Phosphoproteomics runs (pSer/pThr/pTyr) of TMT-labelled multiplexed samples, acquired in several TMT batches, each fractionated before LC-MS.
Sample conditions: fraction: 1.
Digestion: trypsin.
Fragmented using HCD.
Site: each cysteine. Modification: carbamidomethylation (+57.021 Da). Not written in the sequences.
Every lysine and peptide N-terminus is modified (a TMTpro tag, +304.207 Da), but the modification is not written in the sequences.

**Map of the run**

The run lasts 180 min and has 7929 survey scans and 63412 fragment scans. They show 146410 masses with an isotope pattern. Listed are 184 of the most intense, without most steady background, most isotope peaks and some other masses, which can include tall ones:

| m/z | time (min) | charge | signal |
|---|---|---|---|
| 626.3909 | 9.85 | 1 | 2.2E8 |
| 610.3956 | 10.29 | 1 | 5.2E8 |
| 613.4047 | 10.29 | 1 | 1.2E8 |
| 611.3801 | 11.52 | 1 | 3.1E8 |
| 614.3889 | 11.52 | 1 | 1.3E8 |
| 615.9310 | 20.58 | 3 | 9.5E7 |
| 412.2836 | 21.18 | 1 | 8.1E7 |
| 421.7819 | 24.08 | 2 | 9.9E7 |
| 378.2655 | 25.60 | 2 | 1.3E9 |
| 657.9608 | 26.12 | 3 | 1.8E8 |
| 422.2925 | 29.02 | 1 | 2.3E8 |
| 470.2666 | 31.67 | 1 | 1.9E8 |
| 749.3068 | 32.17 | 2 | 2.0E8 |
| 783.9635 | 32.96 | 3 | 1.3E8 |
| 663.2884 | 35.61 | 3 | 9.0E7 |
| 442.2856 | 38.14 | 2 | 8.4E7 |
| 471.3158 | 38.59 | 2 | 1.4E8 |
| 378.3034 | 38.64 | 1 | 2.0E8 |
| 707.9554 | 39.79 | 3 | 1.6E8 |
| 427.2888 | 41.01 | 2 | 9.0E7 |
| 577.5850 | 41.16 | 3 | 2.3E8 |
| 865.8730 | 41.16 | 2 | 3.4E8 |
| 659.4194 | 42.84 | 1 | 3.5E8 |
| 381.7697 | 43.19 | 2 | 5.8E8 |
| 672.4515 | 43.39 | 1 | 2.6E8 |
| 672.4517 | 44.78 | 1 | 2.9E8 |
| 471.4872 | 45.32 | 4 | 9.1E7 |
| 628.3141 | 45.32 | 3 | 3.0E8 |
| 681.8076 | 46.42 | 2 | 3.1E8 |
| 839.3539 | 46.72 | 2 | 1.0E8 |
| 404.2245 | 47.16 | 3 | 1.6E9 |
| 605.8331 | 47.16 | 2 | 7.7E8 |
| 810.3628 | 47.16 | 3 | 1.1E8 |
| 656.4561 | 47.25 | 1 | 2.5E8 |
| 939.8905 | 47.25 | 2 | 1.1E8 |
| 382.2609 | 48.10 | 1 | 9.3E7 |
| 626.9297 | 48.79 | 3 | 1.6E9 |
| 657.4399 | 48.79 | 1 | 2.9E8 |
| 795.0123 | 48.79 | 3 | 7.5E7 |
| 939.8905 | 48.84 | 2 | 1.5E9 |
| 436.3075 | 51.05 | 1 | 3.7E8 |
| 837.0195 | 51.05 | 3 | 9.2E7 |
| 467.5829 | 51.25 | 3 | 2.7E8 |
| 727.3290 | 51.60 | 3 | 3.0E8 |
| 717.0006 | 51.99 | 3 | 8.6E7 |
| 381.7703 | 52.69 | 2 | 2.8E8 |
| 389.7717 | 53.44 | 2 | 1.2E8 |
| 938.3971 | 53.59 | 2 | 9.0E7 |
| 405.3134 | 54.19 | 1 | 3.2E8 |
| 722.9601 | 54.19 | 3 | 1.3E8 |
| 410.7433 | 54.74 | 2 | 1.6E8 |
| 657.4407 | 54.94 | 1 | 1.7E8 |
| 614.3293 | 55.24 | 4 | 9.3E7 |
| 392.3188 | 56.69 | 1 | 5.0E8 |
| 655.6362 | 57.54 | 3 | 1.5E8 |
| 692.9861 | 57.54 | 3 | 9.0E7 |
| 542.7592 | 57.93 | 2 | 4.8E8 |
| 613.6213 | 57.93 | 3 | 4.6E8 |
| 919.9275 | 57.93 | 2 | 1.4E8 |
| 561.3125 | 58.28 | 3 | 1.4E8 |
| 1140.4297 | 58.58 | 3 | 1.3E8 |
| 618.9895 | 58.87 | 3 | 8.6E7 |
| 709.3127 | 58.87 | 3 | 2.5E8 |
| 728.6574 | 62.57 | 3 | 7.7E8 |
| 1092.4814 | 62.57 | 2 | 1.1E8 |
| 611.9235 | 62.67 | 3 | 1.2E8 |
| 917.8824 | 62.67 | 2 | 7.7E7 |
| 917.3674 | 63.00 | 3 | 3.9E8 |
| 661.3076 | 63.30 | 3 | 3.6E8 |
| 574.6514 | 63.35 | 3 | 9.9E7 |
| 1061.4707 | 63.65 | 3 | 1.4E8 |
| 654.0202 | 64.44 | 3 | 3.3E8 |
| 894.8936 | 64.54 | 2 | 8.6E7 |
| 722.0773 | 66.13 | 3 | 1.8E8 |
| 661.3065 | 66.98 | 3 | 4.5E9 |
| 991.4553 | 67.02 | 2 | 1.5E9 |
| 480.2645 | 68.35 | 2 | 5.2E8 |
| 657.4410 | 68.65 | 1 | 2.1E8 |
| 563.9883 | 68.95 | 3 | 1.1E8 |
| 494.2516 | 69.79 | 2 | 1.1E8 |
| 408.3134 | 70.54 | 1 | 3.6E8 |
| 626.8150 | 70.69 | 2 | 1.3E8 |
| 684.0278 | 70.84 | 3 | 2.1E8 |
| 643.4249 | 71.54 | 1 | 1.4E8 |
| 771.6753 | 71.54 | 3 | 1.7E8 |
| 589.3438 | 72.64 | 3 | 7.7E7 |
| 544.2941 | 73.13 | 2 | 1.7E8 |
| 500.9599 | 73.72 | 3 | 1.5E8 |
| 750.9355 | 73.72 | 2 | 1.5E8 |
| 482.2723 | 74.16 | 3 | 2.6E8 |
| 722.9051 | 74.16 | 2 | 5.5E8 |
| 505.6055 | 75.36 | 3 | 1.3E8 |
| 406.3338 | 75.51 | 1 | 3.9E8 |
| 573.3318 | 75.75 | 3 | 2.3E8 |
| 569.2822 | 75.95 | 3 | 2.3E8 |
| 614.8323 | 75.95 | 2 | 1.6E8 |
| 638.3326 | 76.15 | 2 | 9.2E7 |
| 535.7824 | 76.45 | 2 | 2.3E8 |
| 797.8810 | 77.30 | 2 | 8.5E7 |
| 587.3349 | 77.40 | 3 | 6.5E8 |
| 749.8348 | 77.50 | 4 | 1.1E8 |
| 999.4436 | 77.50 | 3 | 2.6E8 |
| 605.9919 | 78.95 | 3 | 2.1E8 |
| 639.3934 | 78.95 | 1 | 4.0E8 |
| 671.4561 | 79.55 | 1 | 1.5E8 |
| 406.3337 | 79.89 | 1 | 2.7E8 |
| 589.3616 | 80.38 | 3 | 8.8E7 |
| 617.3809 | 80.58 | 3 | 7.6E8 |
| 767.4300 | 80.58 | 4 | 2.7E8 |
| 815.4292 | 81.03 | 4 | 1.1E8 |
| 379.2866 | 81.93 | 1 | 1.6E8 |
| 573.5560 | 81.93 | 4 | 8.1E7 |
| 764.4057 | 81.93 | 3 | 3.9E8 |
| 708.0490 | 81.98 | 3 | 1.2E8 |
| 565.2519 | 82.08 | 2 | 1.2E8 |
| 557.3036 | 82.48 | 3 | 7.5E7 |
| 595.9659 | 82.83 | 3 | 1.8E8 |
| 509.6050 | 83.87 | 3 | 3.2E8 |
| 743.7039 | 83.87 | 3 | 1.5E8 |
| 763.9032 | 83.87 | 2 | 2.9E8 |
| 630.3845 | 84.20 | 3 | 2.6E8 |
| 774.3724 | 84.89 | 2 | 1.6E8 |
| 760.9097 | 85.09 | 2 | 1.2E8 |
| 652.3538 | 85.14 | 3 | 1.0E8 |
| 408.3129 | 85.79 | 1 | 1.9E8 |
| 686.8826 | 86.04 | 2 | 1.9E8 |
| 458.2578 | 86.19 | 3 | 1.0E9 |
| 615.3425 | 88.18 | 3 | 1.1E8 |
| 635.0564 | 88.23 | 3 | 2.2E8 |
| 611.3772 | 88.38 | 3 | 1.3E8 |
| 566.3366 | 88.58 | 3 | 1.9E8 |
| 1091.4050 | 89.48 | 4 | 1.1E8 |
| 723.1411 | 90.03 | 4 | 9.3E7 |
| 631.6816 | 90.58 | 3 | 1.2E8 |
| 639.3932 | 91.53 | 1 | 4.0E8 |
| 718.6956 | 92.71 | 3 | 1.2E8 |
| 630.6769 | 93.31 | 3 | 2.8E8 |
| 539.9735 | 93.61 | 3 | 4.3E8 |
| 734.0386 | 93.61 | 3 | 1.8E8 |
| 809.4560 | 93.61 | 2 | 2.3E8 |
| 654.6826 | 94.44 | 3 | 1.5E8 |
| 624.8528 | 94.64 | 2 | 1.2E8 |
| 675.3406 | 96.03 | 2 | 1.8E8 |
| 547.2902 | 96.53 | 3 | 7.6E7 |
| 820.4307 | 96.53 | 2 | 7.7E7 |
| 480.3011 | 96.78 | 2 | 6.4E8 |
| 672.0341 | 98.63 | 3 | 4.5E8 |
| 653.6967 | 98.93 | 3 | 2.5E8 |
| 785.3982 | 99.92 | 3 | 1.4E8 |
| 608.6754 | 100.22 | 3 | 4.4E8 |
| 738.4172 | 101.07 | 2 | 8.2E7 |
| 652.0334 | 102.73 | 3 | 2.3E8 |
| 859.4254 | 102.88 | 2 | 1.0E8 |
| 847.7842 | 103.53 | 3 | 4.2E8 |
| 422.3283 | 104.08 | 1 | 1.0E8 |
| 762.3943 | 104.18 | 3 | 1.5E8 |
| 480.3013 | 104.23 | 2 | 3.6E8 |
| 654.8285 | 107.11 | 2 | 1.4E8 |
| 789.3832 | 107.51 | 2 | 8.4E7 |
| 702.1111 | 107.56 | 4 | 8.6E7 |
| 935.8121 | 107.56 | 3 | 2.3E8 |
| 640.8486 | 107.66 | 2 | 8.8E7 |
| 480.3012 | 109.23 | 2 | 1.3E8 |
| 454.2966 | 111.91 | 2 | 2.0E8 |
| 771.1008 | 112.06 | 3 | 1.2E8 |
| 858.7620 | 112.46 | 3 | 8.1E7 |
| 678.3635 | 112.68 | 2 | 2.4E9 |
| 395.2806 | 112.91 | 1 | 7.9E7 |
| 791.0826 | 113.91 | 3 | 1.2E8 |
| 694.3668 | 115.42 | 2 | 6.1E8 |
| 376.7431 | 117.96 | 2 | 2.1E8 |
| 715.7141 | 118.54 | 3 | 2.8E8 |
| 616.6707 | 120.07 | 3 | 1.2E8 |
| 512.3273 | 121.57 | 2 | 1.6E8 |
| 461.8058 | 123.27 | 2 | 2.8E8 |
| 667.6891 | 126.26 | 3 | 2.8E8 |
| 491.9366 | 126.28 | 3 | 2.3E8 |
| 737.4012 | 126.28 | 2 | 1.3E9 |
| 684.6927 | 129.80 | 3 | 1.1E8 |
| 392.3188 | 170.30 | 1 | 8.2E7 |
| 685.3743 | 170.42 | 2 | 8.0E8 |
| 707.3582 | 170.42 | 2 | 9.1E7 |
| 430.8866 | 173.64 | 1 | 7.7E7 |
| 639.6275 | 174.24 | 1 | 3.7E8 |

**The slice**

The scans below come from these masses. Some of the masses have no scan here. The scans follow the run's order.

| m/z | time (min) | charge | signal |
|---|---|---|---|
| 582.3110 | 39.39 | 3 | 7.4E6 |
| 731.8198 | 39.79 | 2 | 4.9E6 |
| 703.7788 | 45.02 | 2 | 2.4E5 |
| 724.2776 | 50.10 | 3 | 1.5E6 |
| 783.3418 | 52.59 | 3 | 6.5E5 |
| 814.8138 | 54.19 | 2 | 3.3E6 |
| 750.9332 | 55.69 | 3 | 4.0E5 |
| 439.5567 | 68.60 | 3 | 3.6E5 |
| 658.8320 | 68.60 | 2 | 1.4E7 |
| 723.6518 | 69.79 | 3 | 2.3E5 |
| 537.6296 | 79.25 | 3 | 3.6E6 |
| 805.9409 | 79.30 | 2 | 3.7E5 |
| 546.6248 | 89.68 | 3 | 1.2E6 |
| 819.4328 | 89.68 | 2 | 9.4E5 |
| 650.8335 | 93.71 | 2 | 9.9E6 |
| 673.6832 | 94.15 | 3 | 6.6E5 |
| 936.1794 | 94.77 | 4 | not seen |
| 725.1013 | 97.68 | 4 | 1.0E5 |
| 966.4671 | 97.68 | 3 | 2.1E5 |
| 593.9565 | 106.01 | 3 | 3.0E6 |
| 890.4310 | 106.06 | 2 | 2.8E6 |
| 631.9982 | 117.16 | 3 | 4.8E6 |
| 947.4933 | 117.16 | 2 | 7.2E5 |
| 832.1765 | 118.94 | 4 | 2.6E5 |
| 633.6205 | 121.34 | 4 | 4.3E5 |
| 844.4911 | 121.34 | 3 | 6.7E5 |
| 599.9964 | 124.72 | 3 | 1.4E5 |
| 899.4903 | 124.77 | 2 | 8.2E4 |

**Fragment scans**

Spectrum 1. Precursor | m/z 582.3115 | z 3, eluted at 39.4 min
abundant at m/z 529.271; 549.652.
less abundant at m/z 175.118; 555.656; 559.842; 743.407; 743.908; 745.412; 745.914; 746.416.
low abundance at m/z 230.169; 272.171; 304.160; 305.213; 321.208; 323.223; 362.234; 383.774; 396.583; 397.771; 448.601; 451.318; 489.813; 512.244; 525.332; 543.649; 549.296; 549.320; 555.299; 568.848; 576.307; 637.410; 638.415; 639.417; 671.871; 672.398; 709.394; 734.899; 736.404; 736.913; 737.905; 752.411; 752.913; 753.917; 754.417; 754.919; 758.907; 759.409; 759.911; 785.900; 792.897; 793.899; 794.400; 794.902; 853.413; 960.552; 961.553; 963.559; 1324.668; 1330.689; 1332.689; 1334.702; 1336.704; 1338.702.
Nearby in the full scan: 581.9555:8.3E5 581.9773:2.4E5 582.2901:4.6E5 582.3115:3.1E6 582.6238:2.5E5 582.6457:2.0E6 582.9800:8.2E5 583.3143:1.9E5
Shortlist:
1. GKPSAS[+79.9663]PQER, secure, 99%
Assigned peaks:
ion	m/z
y1	175.118
y2	304.160
y4	529.271
b1	362.234
b2^2+	397.771
b4^2+	489.813
b5^2+	525.332
b9^2+	785.900
y4-NH3	512.244
y8-H3PO4	853.413
b6-H3PO4^2+	559.842
b8-H3PO4^2+	672.398
b9-H3PO4^2+	736.913
precursor-H3PO4^3+	549.652
precursor-H2O^3+	576.307
intact tag	305.213

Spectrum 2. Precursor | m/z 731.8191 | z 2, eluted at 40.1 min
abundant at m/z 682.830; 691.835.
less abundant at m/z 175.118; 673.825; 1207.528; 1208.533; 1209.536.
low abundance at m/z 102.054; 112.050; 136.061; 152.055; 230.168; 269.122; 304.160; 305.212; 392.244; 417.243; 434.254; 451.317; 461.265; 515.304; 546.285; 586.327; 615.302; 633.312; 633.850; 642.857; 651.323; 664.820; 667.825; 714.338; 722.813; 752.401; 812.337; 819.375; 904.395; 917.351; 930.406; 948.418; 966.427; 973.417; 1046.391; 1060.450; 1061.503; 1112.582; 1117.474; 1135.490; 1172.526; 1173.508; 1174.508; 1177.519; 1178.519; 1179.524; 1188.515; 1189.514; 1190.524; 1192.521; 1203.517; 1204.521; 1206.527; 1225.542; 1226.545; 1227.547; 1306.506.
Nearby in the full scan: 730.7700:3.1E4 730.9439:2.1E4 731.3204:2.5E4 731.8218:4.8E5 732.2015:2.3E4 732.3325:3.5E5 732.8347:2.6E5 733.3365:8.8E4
Shortlist:
1. SS[+79.9663]GDGEELER, probable, 95%
Assigned peaks:
ion	m/z
y1	175.118
y2	304.160
y3	417.243
y4	546.285
y8	904.395
b1	392.244
b6	917.351
b7	1046.391
y6-H2O	714.338
y9-H3PO4	973.417
b2-H3PO4	461.265
b4-H3PO4	633.312
b6-H3PO4	819.375
b7-H3PO4	948.418
b8-H3PO4	1061.503
precursor-H3PO4^2+	682.830
precursor-H2O^2+	722.813
imm E	102.054
intact tag	305.212

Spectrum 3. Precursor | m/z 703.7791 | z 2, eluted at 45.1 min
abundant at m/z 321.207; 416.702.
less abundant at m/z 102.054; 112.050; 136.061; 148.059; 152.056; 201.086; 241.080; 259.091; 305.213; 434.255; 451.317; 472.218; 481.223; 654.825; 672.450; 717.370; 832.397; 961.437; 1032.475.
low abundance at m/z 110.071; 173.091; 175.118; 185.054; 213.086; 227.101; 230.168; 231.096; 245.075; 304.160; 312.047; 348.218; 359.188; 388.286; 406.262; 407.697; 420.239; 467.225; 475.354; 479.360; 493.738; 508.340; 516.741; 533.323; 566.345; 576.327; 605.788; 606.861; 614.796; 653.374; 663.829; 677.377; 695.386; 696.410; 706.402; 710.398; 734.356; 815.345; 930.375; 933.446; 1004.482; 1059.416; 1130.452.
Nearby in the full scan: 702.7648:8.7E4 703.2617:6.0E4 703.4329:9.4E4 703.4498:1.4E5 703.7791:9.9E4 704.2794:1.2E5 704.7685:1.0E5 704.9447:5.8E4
Shortlist:
1. EVS[+79.9663]DDEAEE, secure, 99%
Assigned peaks:
ion	m/z
y1	148.059
b1	434.255
b2	533.323
b4	815.345
b5	930.375
b6	1059.416
b7	1130.452
y2-H2O	259.091
b4-H3PO4	717.370
b5-H3PO4	832.397
b6-H3PO4	961.437
b7-H3PO4	1032.475
a1	406.262
imm E	102.054
intact tag	305.213

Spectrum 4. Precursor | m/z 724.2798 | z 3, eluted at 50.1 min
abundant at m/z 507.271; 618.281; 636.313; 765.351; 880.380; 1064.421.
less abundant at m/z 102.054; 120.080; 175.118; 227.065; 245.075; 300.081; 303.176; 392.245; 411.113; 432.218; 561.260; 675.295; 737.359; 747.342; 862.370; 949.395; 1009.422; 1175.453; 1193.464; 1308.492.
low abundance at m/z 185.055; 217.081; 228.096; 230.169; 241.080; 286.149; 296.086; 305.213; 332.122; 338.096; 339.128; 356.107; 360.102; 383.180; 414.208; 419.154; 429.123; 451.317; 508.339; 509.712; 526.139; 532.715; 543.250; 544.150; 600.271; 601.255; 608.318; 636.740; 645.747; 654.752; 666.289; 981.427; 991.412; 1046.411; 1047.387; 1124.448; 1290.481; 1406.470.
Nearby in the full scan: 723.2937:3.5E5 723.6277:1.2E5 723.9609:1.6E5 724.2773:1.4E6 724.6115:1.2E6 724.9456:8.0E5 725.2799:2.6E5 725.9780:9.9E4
Shortlist:
1. SDEEDEDS[+79.9663]DFGEEQR, uncertain, 45%
Assigned peaks:
ion	m/z
y1	175.118
y2	303.176
y3	432.218
y4	561.260
y5	618.281
y6^2+	383.180
b1	392.245
b2	507.271
b3	636.313
b4	765.351
b5	880.380
b6	1009.422
b7	1124.448
b9	1406.470
y2-NH3	286.149
y3-H2O	414.208
y4-H2O	543.250
y5-H2O	600.271
y5-NH3	601.255
y8-H3PO4	949.395
y9-H3PO4	1064.421
y9-H3PO4^2+	532.715
y11-H3PO4^2+	654.752
b4-H2O	747.342
b5-H2O	862.370
b6-H2O	991.412
b8-H3PO4	1193.464
b9-H3PO4	1308.492
a3	608.318
a4	737.359
a6	981.427
internal DE-CO	217.081
internal DE-H2O	227.065
internal DE	245.075
internal DED	360.102
imm E	102.054
imm F	120.080
intact tag	305.213

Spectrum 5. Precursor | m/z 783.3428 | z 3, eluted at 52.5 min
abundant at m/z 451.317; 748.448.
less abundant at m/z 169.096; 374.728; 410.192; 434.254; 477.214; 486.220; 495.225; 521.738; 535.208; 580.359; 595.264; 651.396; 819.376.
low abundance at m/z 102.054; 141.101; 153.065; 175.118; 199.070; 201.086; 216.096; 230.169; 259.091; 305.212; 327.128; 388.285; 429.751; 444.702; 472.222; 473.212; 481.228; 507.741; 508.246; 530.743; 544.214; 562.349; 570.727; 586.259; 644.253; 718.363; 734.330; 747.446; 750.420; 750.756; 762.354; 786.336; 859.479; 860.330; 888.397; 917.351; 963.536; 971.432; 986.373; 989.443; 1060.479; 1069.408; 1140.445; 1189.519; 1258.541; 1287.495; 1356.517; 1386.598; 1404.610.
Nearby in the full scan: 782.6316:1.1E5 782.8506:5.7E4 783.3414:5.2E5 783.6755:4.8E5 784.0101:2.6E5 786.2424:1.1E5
Shortlist:
1. ES[+79.9663]GSDGS[+79.9663]TAESQPAEK, uncertain, 50%
2. ESGS[+79.9663]DGS[+79.9663]TAESQPAEK, outside chance, 35%
3. ES[+79.9663]GSDGST[+79.9663]AESQPAEK, outside chance, 5%
4. ESGS[+79.9663]DGST[+79.9663]AESQPAEK, outside chance, 5%
Localization is not certain.
Assigned peaks under the best match:
ion	m/z
y1	451.317
y2	580.359
y3	651.396
y4	748.448
y4^2+	374.728
y6	963.536
b1	434.254
b5	860.330
b6	917.351
y2-H2O	562.349
y5-NH3	859.479
y5-H2O^2+	429.751
b5-H3PO4	762.354
b6-H3PO4	819.376
b7-H3PO4	986.373
b10-H3PO4	1287.495
internal PA-CO	141.101
internal PA	169.096
internal AE	201.086
internal SQ	216.096
imm E	102.054
intact tag	305.212

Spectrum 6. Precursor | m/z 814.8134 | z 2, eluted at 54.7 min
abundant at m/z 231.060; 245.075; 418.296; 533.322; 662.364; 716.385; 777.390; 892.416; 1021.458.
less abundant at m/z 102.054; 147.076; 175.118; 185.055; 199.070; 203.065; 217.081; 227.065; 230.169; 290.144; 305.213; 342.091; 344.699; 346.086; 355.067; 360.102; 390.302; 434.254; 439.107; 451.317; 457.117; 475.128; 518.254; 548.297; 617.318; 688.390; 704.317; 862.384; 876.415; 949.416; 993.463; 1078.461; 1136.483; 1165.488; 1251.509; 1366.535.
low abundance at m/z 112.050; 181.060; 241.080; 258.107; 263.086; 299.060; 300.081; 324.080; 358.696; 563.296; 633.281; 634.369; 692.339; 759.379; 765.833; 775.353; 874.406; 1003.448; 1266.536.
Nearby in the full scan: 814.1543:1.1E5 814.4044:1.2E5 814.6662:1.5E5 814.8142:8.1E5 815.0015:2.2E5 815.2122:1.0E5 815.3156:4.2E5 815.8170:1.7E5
Shortlist:
1. LDEDDEDDDED, secure, 99%
Assigned peaks:
ion	m/z
y2	263.086
b1	418.296
b2	533.322
b3	662.364
b4	777.390
b5	892.416
b6	1021.458
b7	1136.483
b8	1251.509
b9	1366.535
y2-H2O	245.075
y3-H2O	360.102
y4-H2O	475.128
b4-H2O	759.379
b5-H2O	874.406
b6-H2O	1003.448
a1	390.302
a3	634.369
a6	993.463
internal DD-CO	203.065
internal DD	231.060
internal DDD	346.086
imm E	102.054
intact tag	305.213

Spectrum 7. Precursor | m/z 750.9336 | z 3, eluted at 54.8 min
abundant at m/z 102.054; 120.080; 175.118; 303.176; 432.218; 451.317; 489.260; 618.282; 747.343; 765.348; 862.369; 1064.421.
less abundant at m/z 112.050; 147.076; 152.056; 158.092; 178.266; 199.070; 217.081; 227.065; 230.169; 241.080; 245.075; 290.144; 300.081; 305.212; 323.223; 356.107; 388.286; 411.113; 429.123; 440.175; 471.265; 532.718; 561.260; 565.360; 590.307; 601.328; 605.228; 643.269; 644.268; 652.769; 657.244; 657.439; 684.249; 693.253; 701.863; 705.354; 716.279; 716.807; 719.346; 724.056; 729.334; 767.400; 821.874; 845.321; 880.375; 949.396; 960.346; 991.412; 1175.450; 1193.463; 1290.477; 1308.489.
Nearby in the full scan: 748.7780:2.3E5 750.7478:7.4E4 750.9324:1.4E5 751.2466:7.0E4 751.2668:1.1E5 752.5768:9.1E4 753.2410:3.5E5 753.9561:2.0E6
Shortlist:
1. S[+79.9663]DEEDEDS[+79.9663]DFGEEQR, secure, 98%
Assigned peaks:
ion	m/z
y1	175.118
y2	303.176
y3	432.218
y4	561.260
y5	618.282
y6	765.348
y7	880.375
b3	716.279
b4	845.321
b5	960.346
y1-NH3	158.092
y8-H3PO4	949.396
y9-H3PO4	1064.421
y9-H3PO4^2+	532.718
y10-H3PO4	1193.463
y11-H3PO4	1308.489
b2-H3PO4	489.260
b4-H3PO4	747.343
b5-H3PO4	862.369
b6-H3PO4	991.412
internal DE-CO	217.081
internal DE-H2O	227.065
internal DE	245.075
imm E	102.054
imm F	120.080
intact tag	305.212

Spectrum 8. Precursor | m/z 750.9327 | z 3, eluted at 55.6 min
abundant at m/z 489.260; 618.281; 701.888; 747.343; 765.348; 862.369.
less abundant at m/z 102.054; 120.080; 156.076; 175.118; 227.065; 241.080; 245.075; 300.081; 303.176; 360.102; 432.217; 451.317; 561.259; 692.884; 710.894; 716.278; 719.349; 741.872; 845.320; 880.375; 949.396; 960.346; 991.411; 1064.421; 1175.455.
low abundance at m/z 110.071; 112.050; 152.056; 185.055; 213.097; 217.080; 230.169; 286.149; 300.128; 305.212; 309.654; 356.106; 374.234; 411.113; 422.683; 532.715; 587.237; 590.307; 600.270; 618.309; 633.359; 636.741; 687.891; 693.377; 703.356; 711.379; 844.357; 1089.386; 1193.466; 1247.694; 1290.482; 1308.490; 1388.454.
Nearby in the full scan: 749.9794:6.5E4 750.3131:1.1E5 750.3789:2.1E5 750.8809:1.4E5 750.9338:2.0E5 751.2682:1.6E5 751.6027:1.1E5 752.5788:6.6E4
The same precursor as scan 7. The peaks in common include that scan's b5, y1, y2, y3, y4, y5, y6 and y7.
Shortlist:
1. S[+79.9663]DEEDEDS[+79.9663]DFGEEQR, secure, 99%
Assigned peaks:
ion	m/z
y1	175.118
y2	303.176
y3	432.217
y4	561.259
y5	618.281
y6	765.348
y7	880.375
b2	587.237
b3	716.278
b4	845.320
b5	960.346
b6	1089.386
y2-NH3	286.149
y5-H2O	600.270
y8-H3PO4	949.396
y9-H3PO4	1064.421
y9-H3PO4^2+	532.715
y10-H3PO4	1193.466
y11-H3PO4	1308.490
b2-H3PO4	489.260
b4-H3PO4	747.343
b5-H3PO4	862.369
b6-H3PO4	991.411
b9-H3PO4	1388.454
internal DE-CO	217.080
internal DE-H2O	227.065
internal DE	245.075
internal DED	360.102
imm E	102.054
imm F	120.080
intact tag	305.212

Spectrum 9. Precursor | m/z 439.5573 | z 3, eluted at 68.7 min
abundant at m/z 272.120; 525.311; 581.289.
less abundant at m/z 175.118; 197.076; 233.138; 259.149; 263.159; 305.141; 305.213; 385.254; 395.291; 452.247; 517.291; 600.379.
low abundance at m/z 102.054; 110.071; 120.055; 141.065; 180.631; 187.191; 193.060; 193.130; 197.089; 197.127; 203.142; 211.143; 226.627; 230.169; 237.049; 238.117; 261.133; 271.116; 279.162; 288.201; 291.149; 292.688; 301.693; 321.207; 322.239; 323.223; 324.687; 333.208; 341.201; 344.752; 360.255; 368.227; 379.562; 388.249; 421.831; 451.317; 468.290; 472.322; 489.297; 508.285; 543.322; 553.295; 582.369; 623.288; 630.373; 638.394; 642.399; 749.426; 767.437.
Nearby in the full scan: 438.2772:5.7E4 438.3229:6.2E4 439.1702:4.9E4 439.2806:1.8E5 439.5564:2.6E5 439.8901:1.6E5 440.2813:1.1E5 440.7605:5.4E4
Shortlist:
1. M[+15.9949]ELGT[+79.9663]PLR, secure, 99%
Assigned peaks:
ion	m/z
y1	175.118
y2	288.201
y3	385.254
y3^2+	193.130
y5	623.288
b1	452.247
b2	581.289
y3-NH3	368.227
y4-H3PO4	468.290
y5-H3PO4	525.311
y5-H3PO4^2+	263.159
y6-H3PO4	638.394
y7-H3PO4	767.437
b2-CH4SO	517.291
b3-CH4SO	630.373
a2	553.295
imm E	102.054
intact tag	305.213

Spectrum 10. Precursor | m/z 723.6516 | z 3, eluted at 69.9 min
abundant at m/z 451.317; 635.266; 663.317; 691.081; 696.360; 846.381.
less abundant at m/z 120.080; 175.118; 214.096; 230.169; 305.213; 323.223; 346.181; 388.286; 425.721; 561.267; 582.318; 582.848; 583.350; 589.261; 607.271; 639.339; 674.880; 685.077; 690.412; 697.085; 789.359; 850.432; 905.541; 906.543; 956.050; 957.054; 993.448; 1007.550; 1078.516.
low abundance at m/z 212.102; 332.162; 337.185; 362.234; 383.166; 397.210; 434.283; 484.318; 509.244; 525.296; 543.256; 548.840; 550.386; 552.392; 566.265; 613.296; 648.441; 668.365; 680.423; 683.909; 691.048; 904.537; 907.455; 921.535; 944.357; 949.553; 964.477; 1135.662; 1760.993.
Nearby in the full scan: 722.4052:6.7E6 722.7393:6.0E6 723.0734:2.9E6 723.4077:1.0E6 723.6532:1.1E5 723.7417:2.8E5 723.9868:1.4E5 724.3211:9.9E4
Shortlist:
1. GYGGGPGGGNFGGS[+79.9663]PGYGGGR, secure, 99%
Assigned peaks:
ion	m/z
y1	175.118
y4	346.181
y5	509.244
y6	566.265
y7	663.317
y7^2+	332.162
y10	944.357
b1	362.234
b2	525.296
b3	582.318
b4	639.339
b5	696.360
b7	850.432
b8	907.455
b9	964.477
b10	1078.516
y9-H3PO4	789.359
y10-H3PO4	846.381
y11-H3PO4	993.448
a5	668.365
internal GGP	212.102
internal PGGGN	383.166
imm F	120.080
intact tag	305.213

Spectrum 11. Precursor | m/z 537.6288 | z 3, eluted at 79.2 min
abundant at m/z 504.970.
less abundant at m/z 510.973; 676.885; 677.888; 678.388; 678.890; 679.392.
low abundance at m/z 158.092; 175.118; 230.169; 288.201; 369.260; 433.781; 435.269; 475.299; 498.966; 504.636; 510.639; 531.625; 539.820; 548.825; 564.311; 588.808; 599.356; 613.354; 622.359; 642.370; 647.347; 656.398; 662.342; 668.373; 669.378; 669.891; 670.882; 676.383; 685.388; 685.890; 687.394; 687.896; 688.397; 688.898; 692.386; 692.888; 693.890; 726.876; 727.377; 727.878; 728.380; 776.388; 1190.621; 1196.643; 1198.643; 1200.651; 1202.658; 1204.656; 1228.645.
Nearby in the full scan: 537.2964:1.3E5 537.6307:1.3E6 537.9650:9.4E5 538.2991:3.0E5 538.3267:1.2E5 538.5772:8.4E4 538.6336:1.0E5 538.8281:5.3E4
Shortlist:
1. KET[+79.9663]EFLR, secure, 99%
Assigned peaks:
ion	m/z
y1	175.118
y2	288.201
y3	435.269
y4	564.311
b1^2+	369.260
b2^2+	433.781
b4^2+	588.808
b5^2+	662.342
y1-NH3	158.092
y5-H3PO4	647.347
y6-H3PO4	776.388
b3-H3PO4^2+	475.299
b4-H3PO4^2+	539.820
b5-H3PO4^2+	613.354
b6-H3PO4^2+	669.891
precursor-H3PO4^3+	504.970
precursor-H2O^3+	531.625

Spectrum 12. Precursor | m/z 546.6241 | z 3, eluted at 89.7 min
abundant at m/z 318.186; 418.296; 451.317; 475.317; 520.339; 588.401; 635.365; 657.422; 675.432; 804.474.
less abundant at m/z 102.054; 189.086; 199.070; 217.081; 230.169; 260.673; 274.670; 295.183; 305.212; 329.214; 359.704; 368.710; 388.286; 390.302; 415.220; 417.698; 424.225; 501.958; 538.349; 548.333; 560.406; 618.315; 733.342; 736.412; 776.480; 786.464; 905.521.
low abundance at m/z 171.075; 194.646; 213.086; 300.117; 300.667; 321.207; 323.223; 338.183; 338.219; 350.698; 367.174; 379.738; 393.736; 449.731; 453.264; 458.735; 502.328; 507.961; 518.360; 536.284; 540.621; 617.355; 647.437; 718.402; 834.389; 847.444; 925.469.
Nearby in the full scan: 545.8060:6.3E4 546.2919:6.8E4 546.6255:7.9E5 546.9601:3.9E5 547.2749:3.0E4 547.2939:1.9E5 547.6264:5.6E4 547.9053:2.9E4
Shortlist:
1. LGLSETDS[+79.9663]K, secure, 99%
Assigned peaks:
ion	m/z
y1	451.317
y2	618.315
y3	733.342
y3^2+	367.174
y4	834.389
y4^2+	417.698
b1	418.296
b2	475.317
b3	588.401
b4	675.432
b5	804.474
b6	905.521
y2-H3PO4	520.339
y2-H3PO4^2+	260.673
y3-H3PO4	635.365
y3-H3PO4^2+	318.186
y4-H3PO4	736.412
y4-H3PO4^2+	368.710
b4-H2O	657.422
b5-H2O	786.464
a1	390.302
a3	560.406
a4	647.437
a5	776.480
precursor-H2O^3+	540.621
internal SE-CO	189.086
internal SE-H2O	199.070
internal SE	217.081
imm E	102.054
intact tag	305.212

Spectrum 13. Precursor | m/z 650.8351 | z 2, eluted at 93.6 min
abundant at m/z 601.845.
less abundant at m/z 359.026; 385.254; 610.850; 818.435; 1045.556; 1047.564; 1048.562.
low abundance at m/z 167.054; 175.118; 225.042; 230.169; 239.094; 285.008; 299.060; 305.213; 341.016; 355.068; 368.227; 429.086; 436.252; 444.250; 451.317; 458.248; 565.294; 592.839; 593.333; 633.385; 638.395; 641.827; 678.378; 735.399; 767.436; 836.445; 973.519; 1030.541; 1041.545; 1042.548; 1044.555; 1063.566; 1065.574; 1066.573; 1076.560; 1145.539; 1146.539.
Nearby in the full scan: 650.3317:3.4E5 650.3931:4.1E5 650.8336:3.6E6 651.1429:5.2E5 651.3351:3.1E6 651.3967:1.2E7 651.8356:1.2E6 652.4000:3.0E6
Relative to scan 9, this peptide measures about 15.99 Da lighter. Shared peaks include scan 9's y1 and y3. Shifted by that mass: that scan's b1 to 436.252, b2 to 565.294.
Shortlist:
1. MELGT[+79.9663]PLR, secure, 99%
Assigned peaks:
ion	m/z
y1	175.118
y3	385.254
b1	436.252
b2	565.294
b3	678.378
b4	735.399
y3-NH3	368.227
y6-H3PO4	638.395
y7-H3PO4	767.436
b5-H3PO4	818.435
precursor-H3PO4^2+	601.845
precursor-H2O^2+	641.827
intact tag	305.213

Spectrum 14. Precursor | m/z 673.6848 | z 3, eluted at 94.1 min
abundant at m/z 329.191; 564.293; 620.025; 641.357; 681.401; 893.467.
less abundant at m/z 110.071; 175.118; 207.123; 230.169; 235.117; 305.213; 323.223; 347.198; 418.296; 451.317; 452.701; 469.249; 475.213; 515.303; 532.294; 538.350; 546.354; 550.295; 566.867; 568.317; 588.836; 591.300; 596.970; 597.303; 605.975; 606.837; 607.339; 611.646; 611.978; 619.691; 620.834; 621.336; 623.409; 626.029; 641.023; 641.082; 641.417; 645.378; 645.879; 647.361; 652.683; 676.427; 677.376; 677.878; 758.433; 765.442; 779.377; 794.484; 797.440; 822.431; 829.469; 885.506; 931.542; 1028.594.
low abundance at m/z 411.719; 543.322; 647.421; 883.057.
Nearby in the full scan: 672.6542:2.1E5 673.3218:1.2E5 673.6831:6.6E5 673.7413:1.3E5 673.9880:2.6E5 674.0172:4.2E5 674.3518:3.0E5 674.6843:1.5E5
Shortlist:
1. LQM[+15.9949]EAPHIIVGT[+79.9663]PGR, secure, 98%
Assigned peaks:
ion	m/z
y1	175.118
y3	329.191
y7	779.377
b1	418.296
b2	546.354
b4	822.431
b5	893.467
b7^2+	564.293
b8^2+	620.834
b9^2+	677.376
y5-H3PO4	469.249
y6-H3PO4	568.317
y7-H3PO4	681.401
y8-H3PO4	794.484
y9-H3PO4	931.542
y10-H3PO4	1028.594
b4-CH4SO	758.433
b5-CH4SO	829.469
precursor-H3PO4^3+	641.023
imm H	110.071
intact tag	305.213
b8^2+ iso1	621.336
b9^2+ iso1	677.878

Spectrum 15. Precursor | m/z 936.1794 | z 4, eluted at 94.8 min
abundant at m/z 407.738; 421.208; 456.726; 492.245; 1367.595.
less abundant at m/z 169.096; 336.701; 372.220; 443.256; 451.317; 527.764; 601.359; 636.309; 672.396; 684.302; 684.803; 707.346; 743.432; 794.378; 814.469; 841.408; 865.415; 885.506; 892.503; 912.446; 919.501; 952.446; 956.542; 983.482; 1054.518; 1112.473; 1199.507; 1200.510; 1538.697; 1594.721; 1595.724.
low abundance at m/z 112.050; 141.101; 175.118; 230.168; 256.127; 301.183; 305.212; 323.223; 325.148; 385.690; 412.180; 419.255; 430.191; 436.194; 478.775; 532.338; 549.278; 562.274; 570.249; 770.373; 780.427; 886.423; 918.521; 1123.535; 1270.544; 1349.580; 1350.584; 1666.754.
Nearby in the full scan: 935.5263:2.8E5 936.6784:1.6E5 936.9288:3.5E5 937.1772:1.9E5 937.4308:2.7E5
Shortlist:
1. NLS[+79.9663]AAAAASSSSSPSSASSAAGGLPASCSASASLCTR, secure, 98%
Assigned peaks:
ion	m/z
y1	175.118
y3	436.194
y4	549.278
y5	636.309
y6	707.346
y7	794.378
y8	865.415
y9	952.446
y10	1112.473
y11	1199.507
y12	1270.544
y13	1367.595
y13^2+	684.302
y16	1594.721
b1	419.255
b2	532.338
b4	770.373
b5	841.408
b6	912.446
b7	983.482
b8	1054.518
y13-H2O	1349.580
b3-H3PO4	601.359
b4-H3PO4	672.396
b5-H3PO4	743.432
b6-H3PO4	814.469
b7-H3PO4	885.506
b8-H3PO4	956.542
b9-H2O	1123.535
internal PA-CO	141.101
internal PA	169.096
internal PAS	256.127
internal PSSAS	430.191
intact tag	305.212
y13^2+ iso1	684.803
y11 iso1	1200.510
y13-H2O iso1	1350.584
y16 iso1	1595.724

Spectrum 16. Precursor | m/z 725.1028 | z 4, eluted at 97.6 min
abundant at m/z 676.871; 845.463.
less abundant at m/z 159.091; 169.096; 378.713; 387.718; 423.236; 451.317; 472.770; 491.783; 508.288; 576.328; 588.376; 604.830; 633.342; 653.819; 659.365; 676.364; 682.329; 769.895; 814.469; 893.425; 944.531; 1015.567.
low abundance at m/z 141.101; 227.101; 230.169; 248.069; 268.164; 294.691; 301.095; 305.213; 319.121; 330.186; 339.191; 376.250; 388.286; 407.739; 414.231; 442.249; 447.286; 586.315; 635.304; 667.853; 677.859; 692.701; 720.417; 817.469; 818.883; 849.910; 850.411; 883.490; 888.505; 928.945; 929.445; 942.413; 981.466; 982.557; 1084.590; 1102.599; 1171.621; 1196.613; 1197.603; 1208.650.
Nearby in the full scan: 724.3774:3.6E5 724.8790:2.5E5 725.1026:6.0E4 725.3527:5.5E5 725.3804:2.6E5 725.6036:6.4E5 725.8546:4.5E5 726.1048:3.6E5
Shortlist:
1. AAETPAVASCWSGPQVS[+79.9663]PEHK, probable, 90%
Assigned peaks:
ion	m/z
y1	451.317
y2	588.376
y2^2+	294.691
y4	814.469
y4^2+	407.739
y5	981.466
b1	376.250
b2	447.286
b3	576.328
b6	845.463
b7	944.531
b8	1015.567
b9	1102.599
y5-H3PO4	883.490
y5-H3PO4^2+	442.249
y6-H3PO4	982.557
y6-H3PO4^2+	491.783
y10-H3PO4^2+	676.364
b4-H2O	659.365
b9-H2O	1084.590
a6	817.469
internal PAV	268.164
imm W	159.091
intact tag	305.213

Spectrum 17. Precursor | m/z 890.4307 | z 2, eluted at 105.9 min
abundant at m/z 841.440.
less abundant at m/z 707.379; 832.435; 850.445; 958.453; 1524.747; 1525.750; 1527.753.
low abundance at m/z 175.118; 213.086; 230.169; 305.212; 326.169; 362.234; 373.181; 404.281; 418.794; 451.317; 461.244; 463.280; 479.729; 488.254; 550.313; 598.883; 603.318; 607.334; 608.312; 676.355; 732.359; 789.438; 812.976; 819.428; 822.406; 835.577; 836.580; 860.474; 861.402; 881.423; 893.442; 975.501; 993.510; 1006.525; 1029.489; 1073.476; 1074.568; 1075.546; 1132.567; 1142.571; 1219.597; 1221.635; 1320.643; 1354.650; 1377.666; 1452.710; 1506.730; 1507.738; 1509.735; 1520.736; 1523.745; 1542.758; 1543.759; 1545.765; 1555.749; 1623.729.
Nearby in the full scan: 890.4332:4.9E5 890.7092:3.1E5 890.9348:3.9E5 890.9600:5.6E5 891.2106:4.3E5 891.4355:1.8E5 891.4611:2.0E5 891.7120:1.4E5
Shortlist:
1. GTSGS[+79.9663]LADVFANTR, secure, 99%
Assigned peaks:
ion	m/z
y1	175.118
y4	461.244
y5	608.312
y6	707.379
y7	822.406
y8	893.442
y9	1006.525
b1	362.234
b2	463.280
b3	550.313
b4	607.334
b7	958.453
b8	1073.476
y3-NH3	373.181
y10-H3PO4	1075.546
y11-H3PO4	1132.567
y12-H3PO4	1219.597
y13-H3PO4	1320.643
b5-H3PO4	676.355
b6-H3PO4	789.438
b7-H3PO4	860.474
b8-H3PO4	975.501
b9-H3PO4	1074.568
b10-H3PO4	1221.635
precursor-H3PO4^2+	841.440
precursor-H2O^2+	881.423
intact tag	305.212

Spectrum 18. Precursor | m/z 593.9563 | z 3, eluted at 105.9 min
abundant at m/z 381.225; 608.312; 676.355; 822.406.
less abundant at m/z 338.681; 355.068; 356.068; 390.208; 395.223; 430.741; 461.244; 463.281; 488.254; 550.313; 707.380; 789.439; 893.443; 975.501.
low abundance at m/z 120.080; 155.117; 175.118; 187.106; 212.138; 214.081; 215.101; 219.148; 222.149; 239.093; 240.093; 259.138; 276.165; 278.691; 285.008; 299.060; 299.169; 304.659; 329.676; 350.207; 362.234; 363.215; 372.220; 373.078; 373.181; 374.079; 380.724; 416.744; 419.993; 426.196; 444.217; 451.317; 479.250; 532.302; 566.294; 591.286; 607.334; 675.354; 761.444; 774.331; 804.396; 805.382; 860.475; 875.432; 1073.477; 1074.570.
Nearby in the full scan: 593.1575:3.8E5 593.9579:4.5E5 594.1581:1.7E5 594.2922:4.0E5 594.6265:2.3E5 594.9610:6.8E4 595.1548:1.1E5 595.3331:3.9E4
Same neutral mass as scan 17, in a different charge state and at about the same time. The peaks in common include scan 17's b4, b8, y1, y4, y5, y6, y7 and y8.
Shortlist:
1. GTSGS[+79.9663]LADVFANTR, secure, 99%
Assigned peaks:
ion	m/z
y1	175.118
y2	276.165
y3	390.208
y4	461.244
y5	608.312
y5^2+	304.659
y6	707.380
y7	822.406
y8	893.443
b1	362.234
b2	463.281
b3	550.313
b4	607.334
b5	774.331
b8	1073.477
y2-NH3	259.138
y3-NH3	373.181
y4-NH3	444.217
y5-NH3	591.286
y7-H2O	804.396
y7-NH3	805.382
y8-H2O	875.432
b3-H2O	532.302
b5-H3PO4	676.355
b6-H3PO4	789.439
b7-H3PO4	860.475
b8-H3PO4	975.501
b9-H3PO4	1074.570
internal DV-CO	187.106
internal DV	215.101
imm F	120.080

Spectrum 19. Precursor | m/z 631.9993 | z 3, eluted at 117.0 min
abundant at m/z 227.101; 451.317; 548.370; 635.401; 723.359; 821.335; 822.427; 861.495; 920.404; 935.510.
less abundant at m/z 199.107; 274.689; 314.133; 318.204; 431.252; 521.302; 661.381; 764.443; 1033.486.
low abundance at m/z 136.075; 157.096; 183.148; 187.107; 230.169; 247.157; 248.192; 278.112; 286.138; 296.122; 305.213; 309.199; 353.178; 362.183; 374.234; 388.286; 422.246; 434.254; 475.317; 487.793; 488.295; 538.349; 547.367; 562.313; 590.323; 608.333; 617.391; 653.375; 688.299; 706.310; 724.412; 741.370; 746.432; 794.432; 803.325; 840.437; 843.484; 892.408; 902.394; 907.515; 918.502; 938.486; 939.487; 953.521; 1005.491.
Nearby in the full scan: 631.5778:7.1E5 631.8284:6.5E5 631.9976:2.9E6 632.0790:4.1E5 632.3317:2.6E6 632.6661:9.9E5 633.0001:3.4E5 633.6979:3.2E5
Shortlist:
1. S[+79.9663]FSDVLPESPK, probable, 95%
Assigned peaks:
ion	m/z
y1	451.317
y2	548.370
y2^2+	274.689
y3	635.401
y3^2+	318.204
y4	764.443
y5	861.495
y5^2+	431.252
y6^2+	487.793
b3	706.310
b4	821.335
b5	920.404
b6	1033.486
y3-H2O	617.391
y3-H2O^2+	309.199
y4-H2O	746.432
y5-H2O	843.484
y5-H2O^2+	422.246
b2-H3PO4	521.302
b3-H3PO4	608.333
b3-H2O	688.299
b4-H3PO4	723.359
b4-H2O	803.325
b5-H3PO4	822.427
b5-H2O	902.394
b6-H3PO4	935.510
a5	892.408
a6	1005.491
internal PE-CO	199.107
internal PE	227.101
internal PES-H2O	296.122
internal PES	314.133
intact tag	305.213
y6^2+ iso1	488.295

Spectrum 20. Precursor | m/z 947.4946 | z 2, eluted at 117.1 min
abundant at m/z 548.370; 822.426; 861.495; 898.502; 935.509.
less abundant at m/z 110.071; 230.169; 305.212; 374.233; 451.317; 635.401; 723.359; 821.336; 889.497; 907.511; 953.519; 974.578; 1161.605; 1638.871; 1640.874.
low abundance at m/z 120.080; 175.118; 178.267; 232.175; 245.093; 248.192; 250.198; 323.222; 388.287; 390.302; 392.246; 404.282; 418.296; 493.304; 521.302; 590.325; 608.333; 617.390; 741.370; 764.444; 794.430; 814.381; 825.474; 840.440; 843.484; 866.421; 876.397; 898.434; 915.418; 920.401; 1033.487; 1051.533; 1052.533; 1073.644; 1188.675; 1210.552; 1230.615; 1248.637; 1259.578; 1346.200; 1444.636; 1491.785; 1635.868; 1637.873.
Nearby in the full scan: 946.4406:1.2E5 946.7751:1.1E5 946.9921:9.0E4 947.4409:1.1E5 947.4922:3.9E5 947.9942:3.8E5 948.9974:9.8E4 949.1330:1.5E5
Same neutral mass as scan 19, in a different charge state and at about the same time. Shared peaks include that scan's b4, b5, b6, y1, y2, y3, y4 and y5.
Shortlist:
1. S[+79.9663]FSDVLPESPK, uncertain, 50%
2. SFS[+79.9663]DVLPESPK, uncertain, 45%
Localization is not certain.
Assigned peaks under the best match:
ion	m/z
y1	451.317
y2	548.370
y3	635.401
y4	764.444
y5	861.495
y6	974.578
y7	1073.644
y8	1188.675
b4	821.336
b5	920.401
b6	1033.487
b8	1259.578
y3-H2O	617.390
y5-H2O	843.484
b2-H3PO4	521.302
b3-H3PO4	608.333
b4-H3PO4	723.359
b5-H3PO4	822.426
b6-H3PO4	935.509
b8-H3PO4	1161.605
b9-H3PO4	1248.637
precursor-H3PO4^2+	898.502
imm F	120.080
intact tag	305.212

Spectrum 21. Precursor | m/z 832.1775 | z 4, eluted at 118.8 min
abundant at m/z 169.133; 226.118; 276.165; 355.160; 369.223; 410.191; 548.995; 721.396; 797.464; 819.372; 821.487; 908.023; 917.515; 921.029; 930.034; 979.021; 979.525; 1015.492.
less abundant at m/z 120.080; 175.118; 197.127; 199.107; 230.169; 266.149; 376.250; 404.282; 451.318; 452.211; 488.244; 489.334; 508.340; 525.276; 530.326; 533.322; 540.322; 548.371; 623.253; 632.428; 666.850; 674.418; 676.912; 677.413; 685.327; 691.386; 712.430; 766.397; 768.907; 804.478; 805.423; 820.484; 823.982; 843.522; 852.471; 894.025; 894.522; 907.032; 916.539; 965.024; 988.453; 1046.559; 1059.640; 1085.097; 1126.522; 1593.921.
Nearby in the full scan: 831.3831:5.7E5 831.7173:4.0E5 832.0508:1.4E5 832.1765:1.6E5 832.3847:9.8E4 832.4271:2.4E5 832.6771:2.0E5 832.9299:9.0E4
Shortlist:
1. VEASIVRPPVATS[+79.9663]PPAPQEPVPVSS[+79.9663]PPR, favoured, 70%
2. VEASIVRPPVATS[+79.9663]PPAPQEPVPVS[+79.9663]SPPR, outside chance, 20%
3. VEASIVRPPVAT[+79.9663]SPPAPQEPVPVSS[+79.9663]PPR, outside chance, 10%
Localization is not certain.
Assigned peaks under the best match:
ion	m/z
y1	175.118
y3	369.223
y5	623.253
y7	819.372
y7^2+	410.191
y9	1015.492
y12^2+	685.327
b1	404.282
b2	533.322
b4	691.386
b5	804.478
b7	1059.640
b7^2+	530.326
b10^2+	676.912
b11^2+	712.430
b16^2+	979.021
y5-H3PO4	525.276
y7-H3PO4	721.396
y9-H3PO4	917.515
y10-H3PO4	1046.559
y10-H2O	1126.522
y15-H3PO4^2+	768.907
b13-H3PO4	1593.921
b13-H3PO4^2+	797.464
b15-H3PO4^2+	894.522
b16-H3PO4^2+	930.034
internal PV-CO	169.133
internal PV	197.127
internal PQ	226.118
internal PPA	266.149
internal PQE	355.160
internal PQEP	452.211
b10^2+ iso1	677.413
b16^2+ iso1	979.525

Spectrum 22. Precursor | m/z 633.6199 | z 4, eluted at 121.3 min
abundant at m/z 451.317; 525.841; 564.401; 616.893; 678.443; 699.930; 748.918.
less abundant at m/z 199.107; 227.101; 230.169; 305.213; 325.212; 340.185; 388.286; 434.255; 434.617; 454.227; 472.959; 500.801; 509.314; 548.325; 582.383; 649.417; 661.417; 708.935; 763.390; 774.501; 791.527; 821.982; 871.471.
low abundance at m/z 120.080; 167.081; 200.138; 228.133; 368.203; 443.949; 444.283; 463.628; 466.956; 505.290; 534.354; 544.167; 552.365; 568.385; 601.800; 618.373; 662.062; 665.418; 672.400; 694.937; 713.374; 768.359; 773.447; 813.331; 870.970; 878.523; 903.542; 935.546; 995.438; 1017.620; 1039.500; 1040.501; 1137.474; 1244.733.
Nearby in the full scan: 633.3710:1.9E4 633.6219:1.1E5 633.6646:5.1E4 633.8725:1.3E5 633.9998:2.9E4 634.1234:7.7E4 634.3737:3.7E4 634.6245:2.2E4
Shortlist:
1. EALKIS[+79.9663]PSPELNLK, secure, 98%
Assigned peaks:
ion	m/z
y1	451.317
y2	564.401
y3	678.443
y4	791.527
y6	1017.620
y6^2+	509.314
b1	434.255
b2	505.290
b3	618.373
b4^2+	525.841
b5^2+	582.383
b10^2+	870.970
y3-NH3	661.417
y4-NH3	774.501
y5-NH3	903.542
y6-NH3^2+	500.801
b6-H3PO4^2+	616.893
b7-H3PO4^2+	665.418
b8-H3PO4^2+	708.935
b8-H2O^2+	748.918
b10-H3PO4^2+	821.982
b11-H3PO4^2+	878.523
b12-H3PO4^2+	935.546
internal PE-CO	199.107
internal LN-CO	200.138
internal PE	227.101
internal LN	228.133
internal PEL	340.185
internal PELN	454.227
intact tag	305.213
b10^2+ iso1	871.471

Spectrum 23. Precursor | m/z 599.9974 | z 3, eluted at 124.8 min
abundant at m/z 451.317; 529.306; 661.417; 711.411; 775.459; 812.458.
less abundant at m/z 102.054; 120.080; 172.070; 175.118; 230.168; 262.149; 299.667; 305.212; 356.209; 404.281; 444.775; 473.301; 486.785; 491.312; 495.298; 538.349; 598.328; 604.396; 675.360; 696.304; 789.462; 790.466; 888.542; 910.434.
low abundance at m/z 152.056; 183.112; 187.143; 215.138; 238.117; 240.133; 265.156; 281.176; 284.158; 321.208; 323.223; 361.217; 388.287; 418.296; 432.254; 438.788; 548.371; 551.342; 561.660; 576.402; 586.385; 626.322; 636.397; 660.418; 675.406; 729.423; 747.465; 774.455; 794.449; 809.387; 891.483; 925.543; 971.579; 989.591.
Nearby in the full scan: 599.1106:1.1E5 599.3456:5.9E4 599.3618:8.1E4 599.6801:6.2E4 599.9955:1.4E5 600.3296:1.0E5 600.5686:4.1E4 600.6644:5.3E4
Shortlist:
1. VSIGNITLS[+79.9663]PAVSR, secure, 99%
Assigned peaks:
ion	m/z
y1	175.118
y2	262.149
y3	361.217
y4	432.254
y5	529.306
y5^2+	265.156
y6	696.304
y7	809.387
y8	910.434
b1	404.281
b2	491.312
b3	604.396
b4	661.417
b5	775.459
b6	888.542
b7	989.591
y6-H3PO4	598.328
y6-H3PO4^2+	299.667
y7-H3PO4	711.411
y7-H3PO4^2+	356.209
y8-H3PO4	812.458
y9-H3PO4	925.543
b2-H2O	473.301
b3-H2O	586.385
b7-H2O	971.579
a3	576.402
a5	747.465
internal GN	172.070
internal IT-CO	187.143
internal IT	215.138
intact tag	305.212

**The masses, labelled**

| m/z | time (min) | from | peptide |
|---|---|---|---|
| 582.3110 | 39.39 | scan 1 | GKPSAS[+79.9663]PQER |
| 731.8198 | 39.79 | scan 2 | SS[+79.9663]GDGEELER |
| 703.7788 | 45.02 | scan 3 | EVS[+79.9663]DDEAEE |
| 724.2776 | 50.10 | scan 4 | SDEEDEDS[+79.9663]DFGEEQR (only a guess) |
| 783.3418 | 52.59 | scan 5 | ES[+79.9663]GSDGS[+79.9663]TAESQPAEK (site uncertain) |
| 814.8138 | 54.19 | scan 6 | LDEDDEDDDED |
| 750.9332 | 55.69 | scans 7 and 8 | S[+79.9663]DEEDEDS[+79.9663]DFGEEQR |
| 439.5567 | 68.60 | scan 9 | M[+15.9949]ELGT[+79.9663]PLR |
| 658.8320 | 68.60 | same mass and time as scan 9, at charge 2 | M[+15.9949]ELGT[+79.9663]PLR |
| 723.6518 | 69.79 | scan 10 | GYGGGPGGGNFGGS[+79.9663]PGYGGGR |
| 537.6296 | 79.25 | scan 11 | KET[+79.9663]EFLR |
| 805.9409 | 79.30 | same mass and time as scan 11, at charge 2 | KET[+79.9663]EFLR |
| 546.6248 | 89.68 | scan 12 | LGLSETDS[+79.9663]K |
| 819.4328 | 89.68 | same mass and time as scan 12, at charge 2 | LGLSETDS[+79.9663]K |
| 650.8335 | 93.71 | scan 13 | MELGT[+79.9663]PLR |
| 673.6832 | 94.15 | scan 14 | LQM[+15.9949]EAPHIIVGT[+79.9663]PGR |
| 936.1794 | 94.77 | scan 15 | NLS[+79.9663]AAAAASSSSSPSSASSAAGGLPASCSASASLCTR |
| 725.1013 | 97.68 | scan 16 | AAETPAVASCWSGPQVS[+79.9663]PEHK |
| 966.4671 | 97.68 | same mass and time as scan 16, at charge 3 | AAETPAVASCWSGPQVS[+79.9663]PEHK |
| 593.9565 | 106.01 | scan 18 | GTSGS[+79.9663]LADVFANTR |
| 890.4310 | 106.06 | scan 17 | GTSGS[+79.9663]LADVFANTR |
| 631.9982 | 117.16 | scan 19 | S[+79.9663]FSDVLPESPK |
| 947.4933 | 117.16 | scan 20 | S[+79.9663]FSDVLPESPK (site uncertain) |
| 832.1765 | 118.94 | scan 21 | VEASIVRPPVATS[+79.9663]PPAPQEPVPVSS[+79.9663]PPR (site uncertain) |
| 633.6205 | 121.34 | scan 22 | EALKIS[+79.9663]PSPELNLK |
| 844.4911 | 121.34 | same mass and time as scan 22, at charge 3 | EALKIS[+79.9663]PSPELNLK |
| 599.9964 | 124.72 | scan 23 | VSIGNITLS[+79.9663]PAVSR |
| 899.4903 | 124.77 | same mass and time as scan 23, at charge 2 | VSIGNITLS[+79.9663]PAVSR |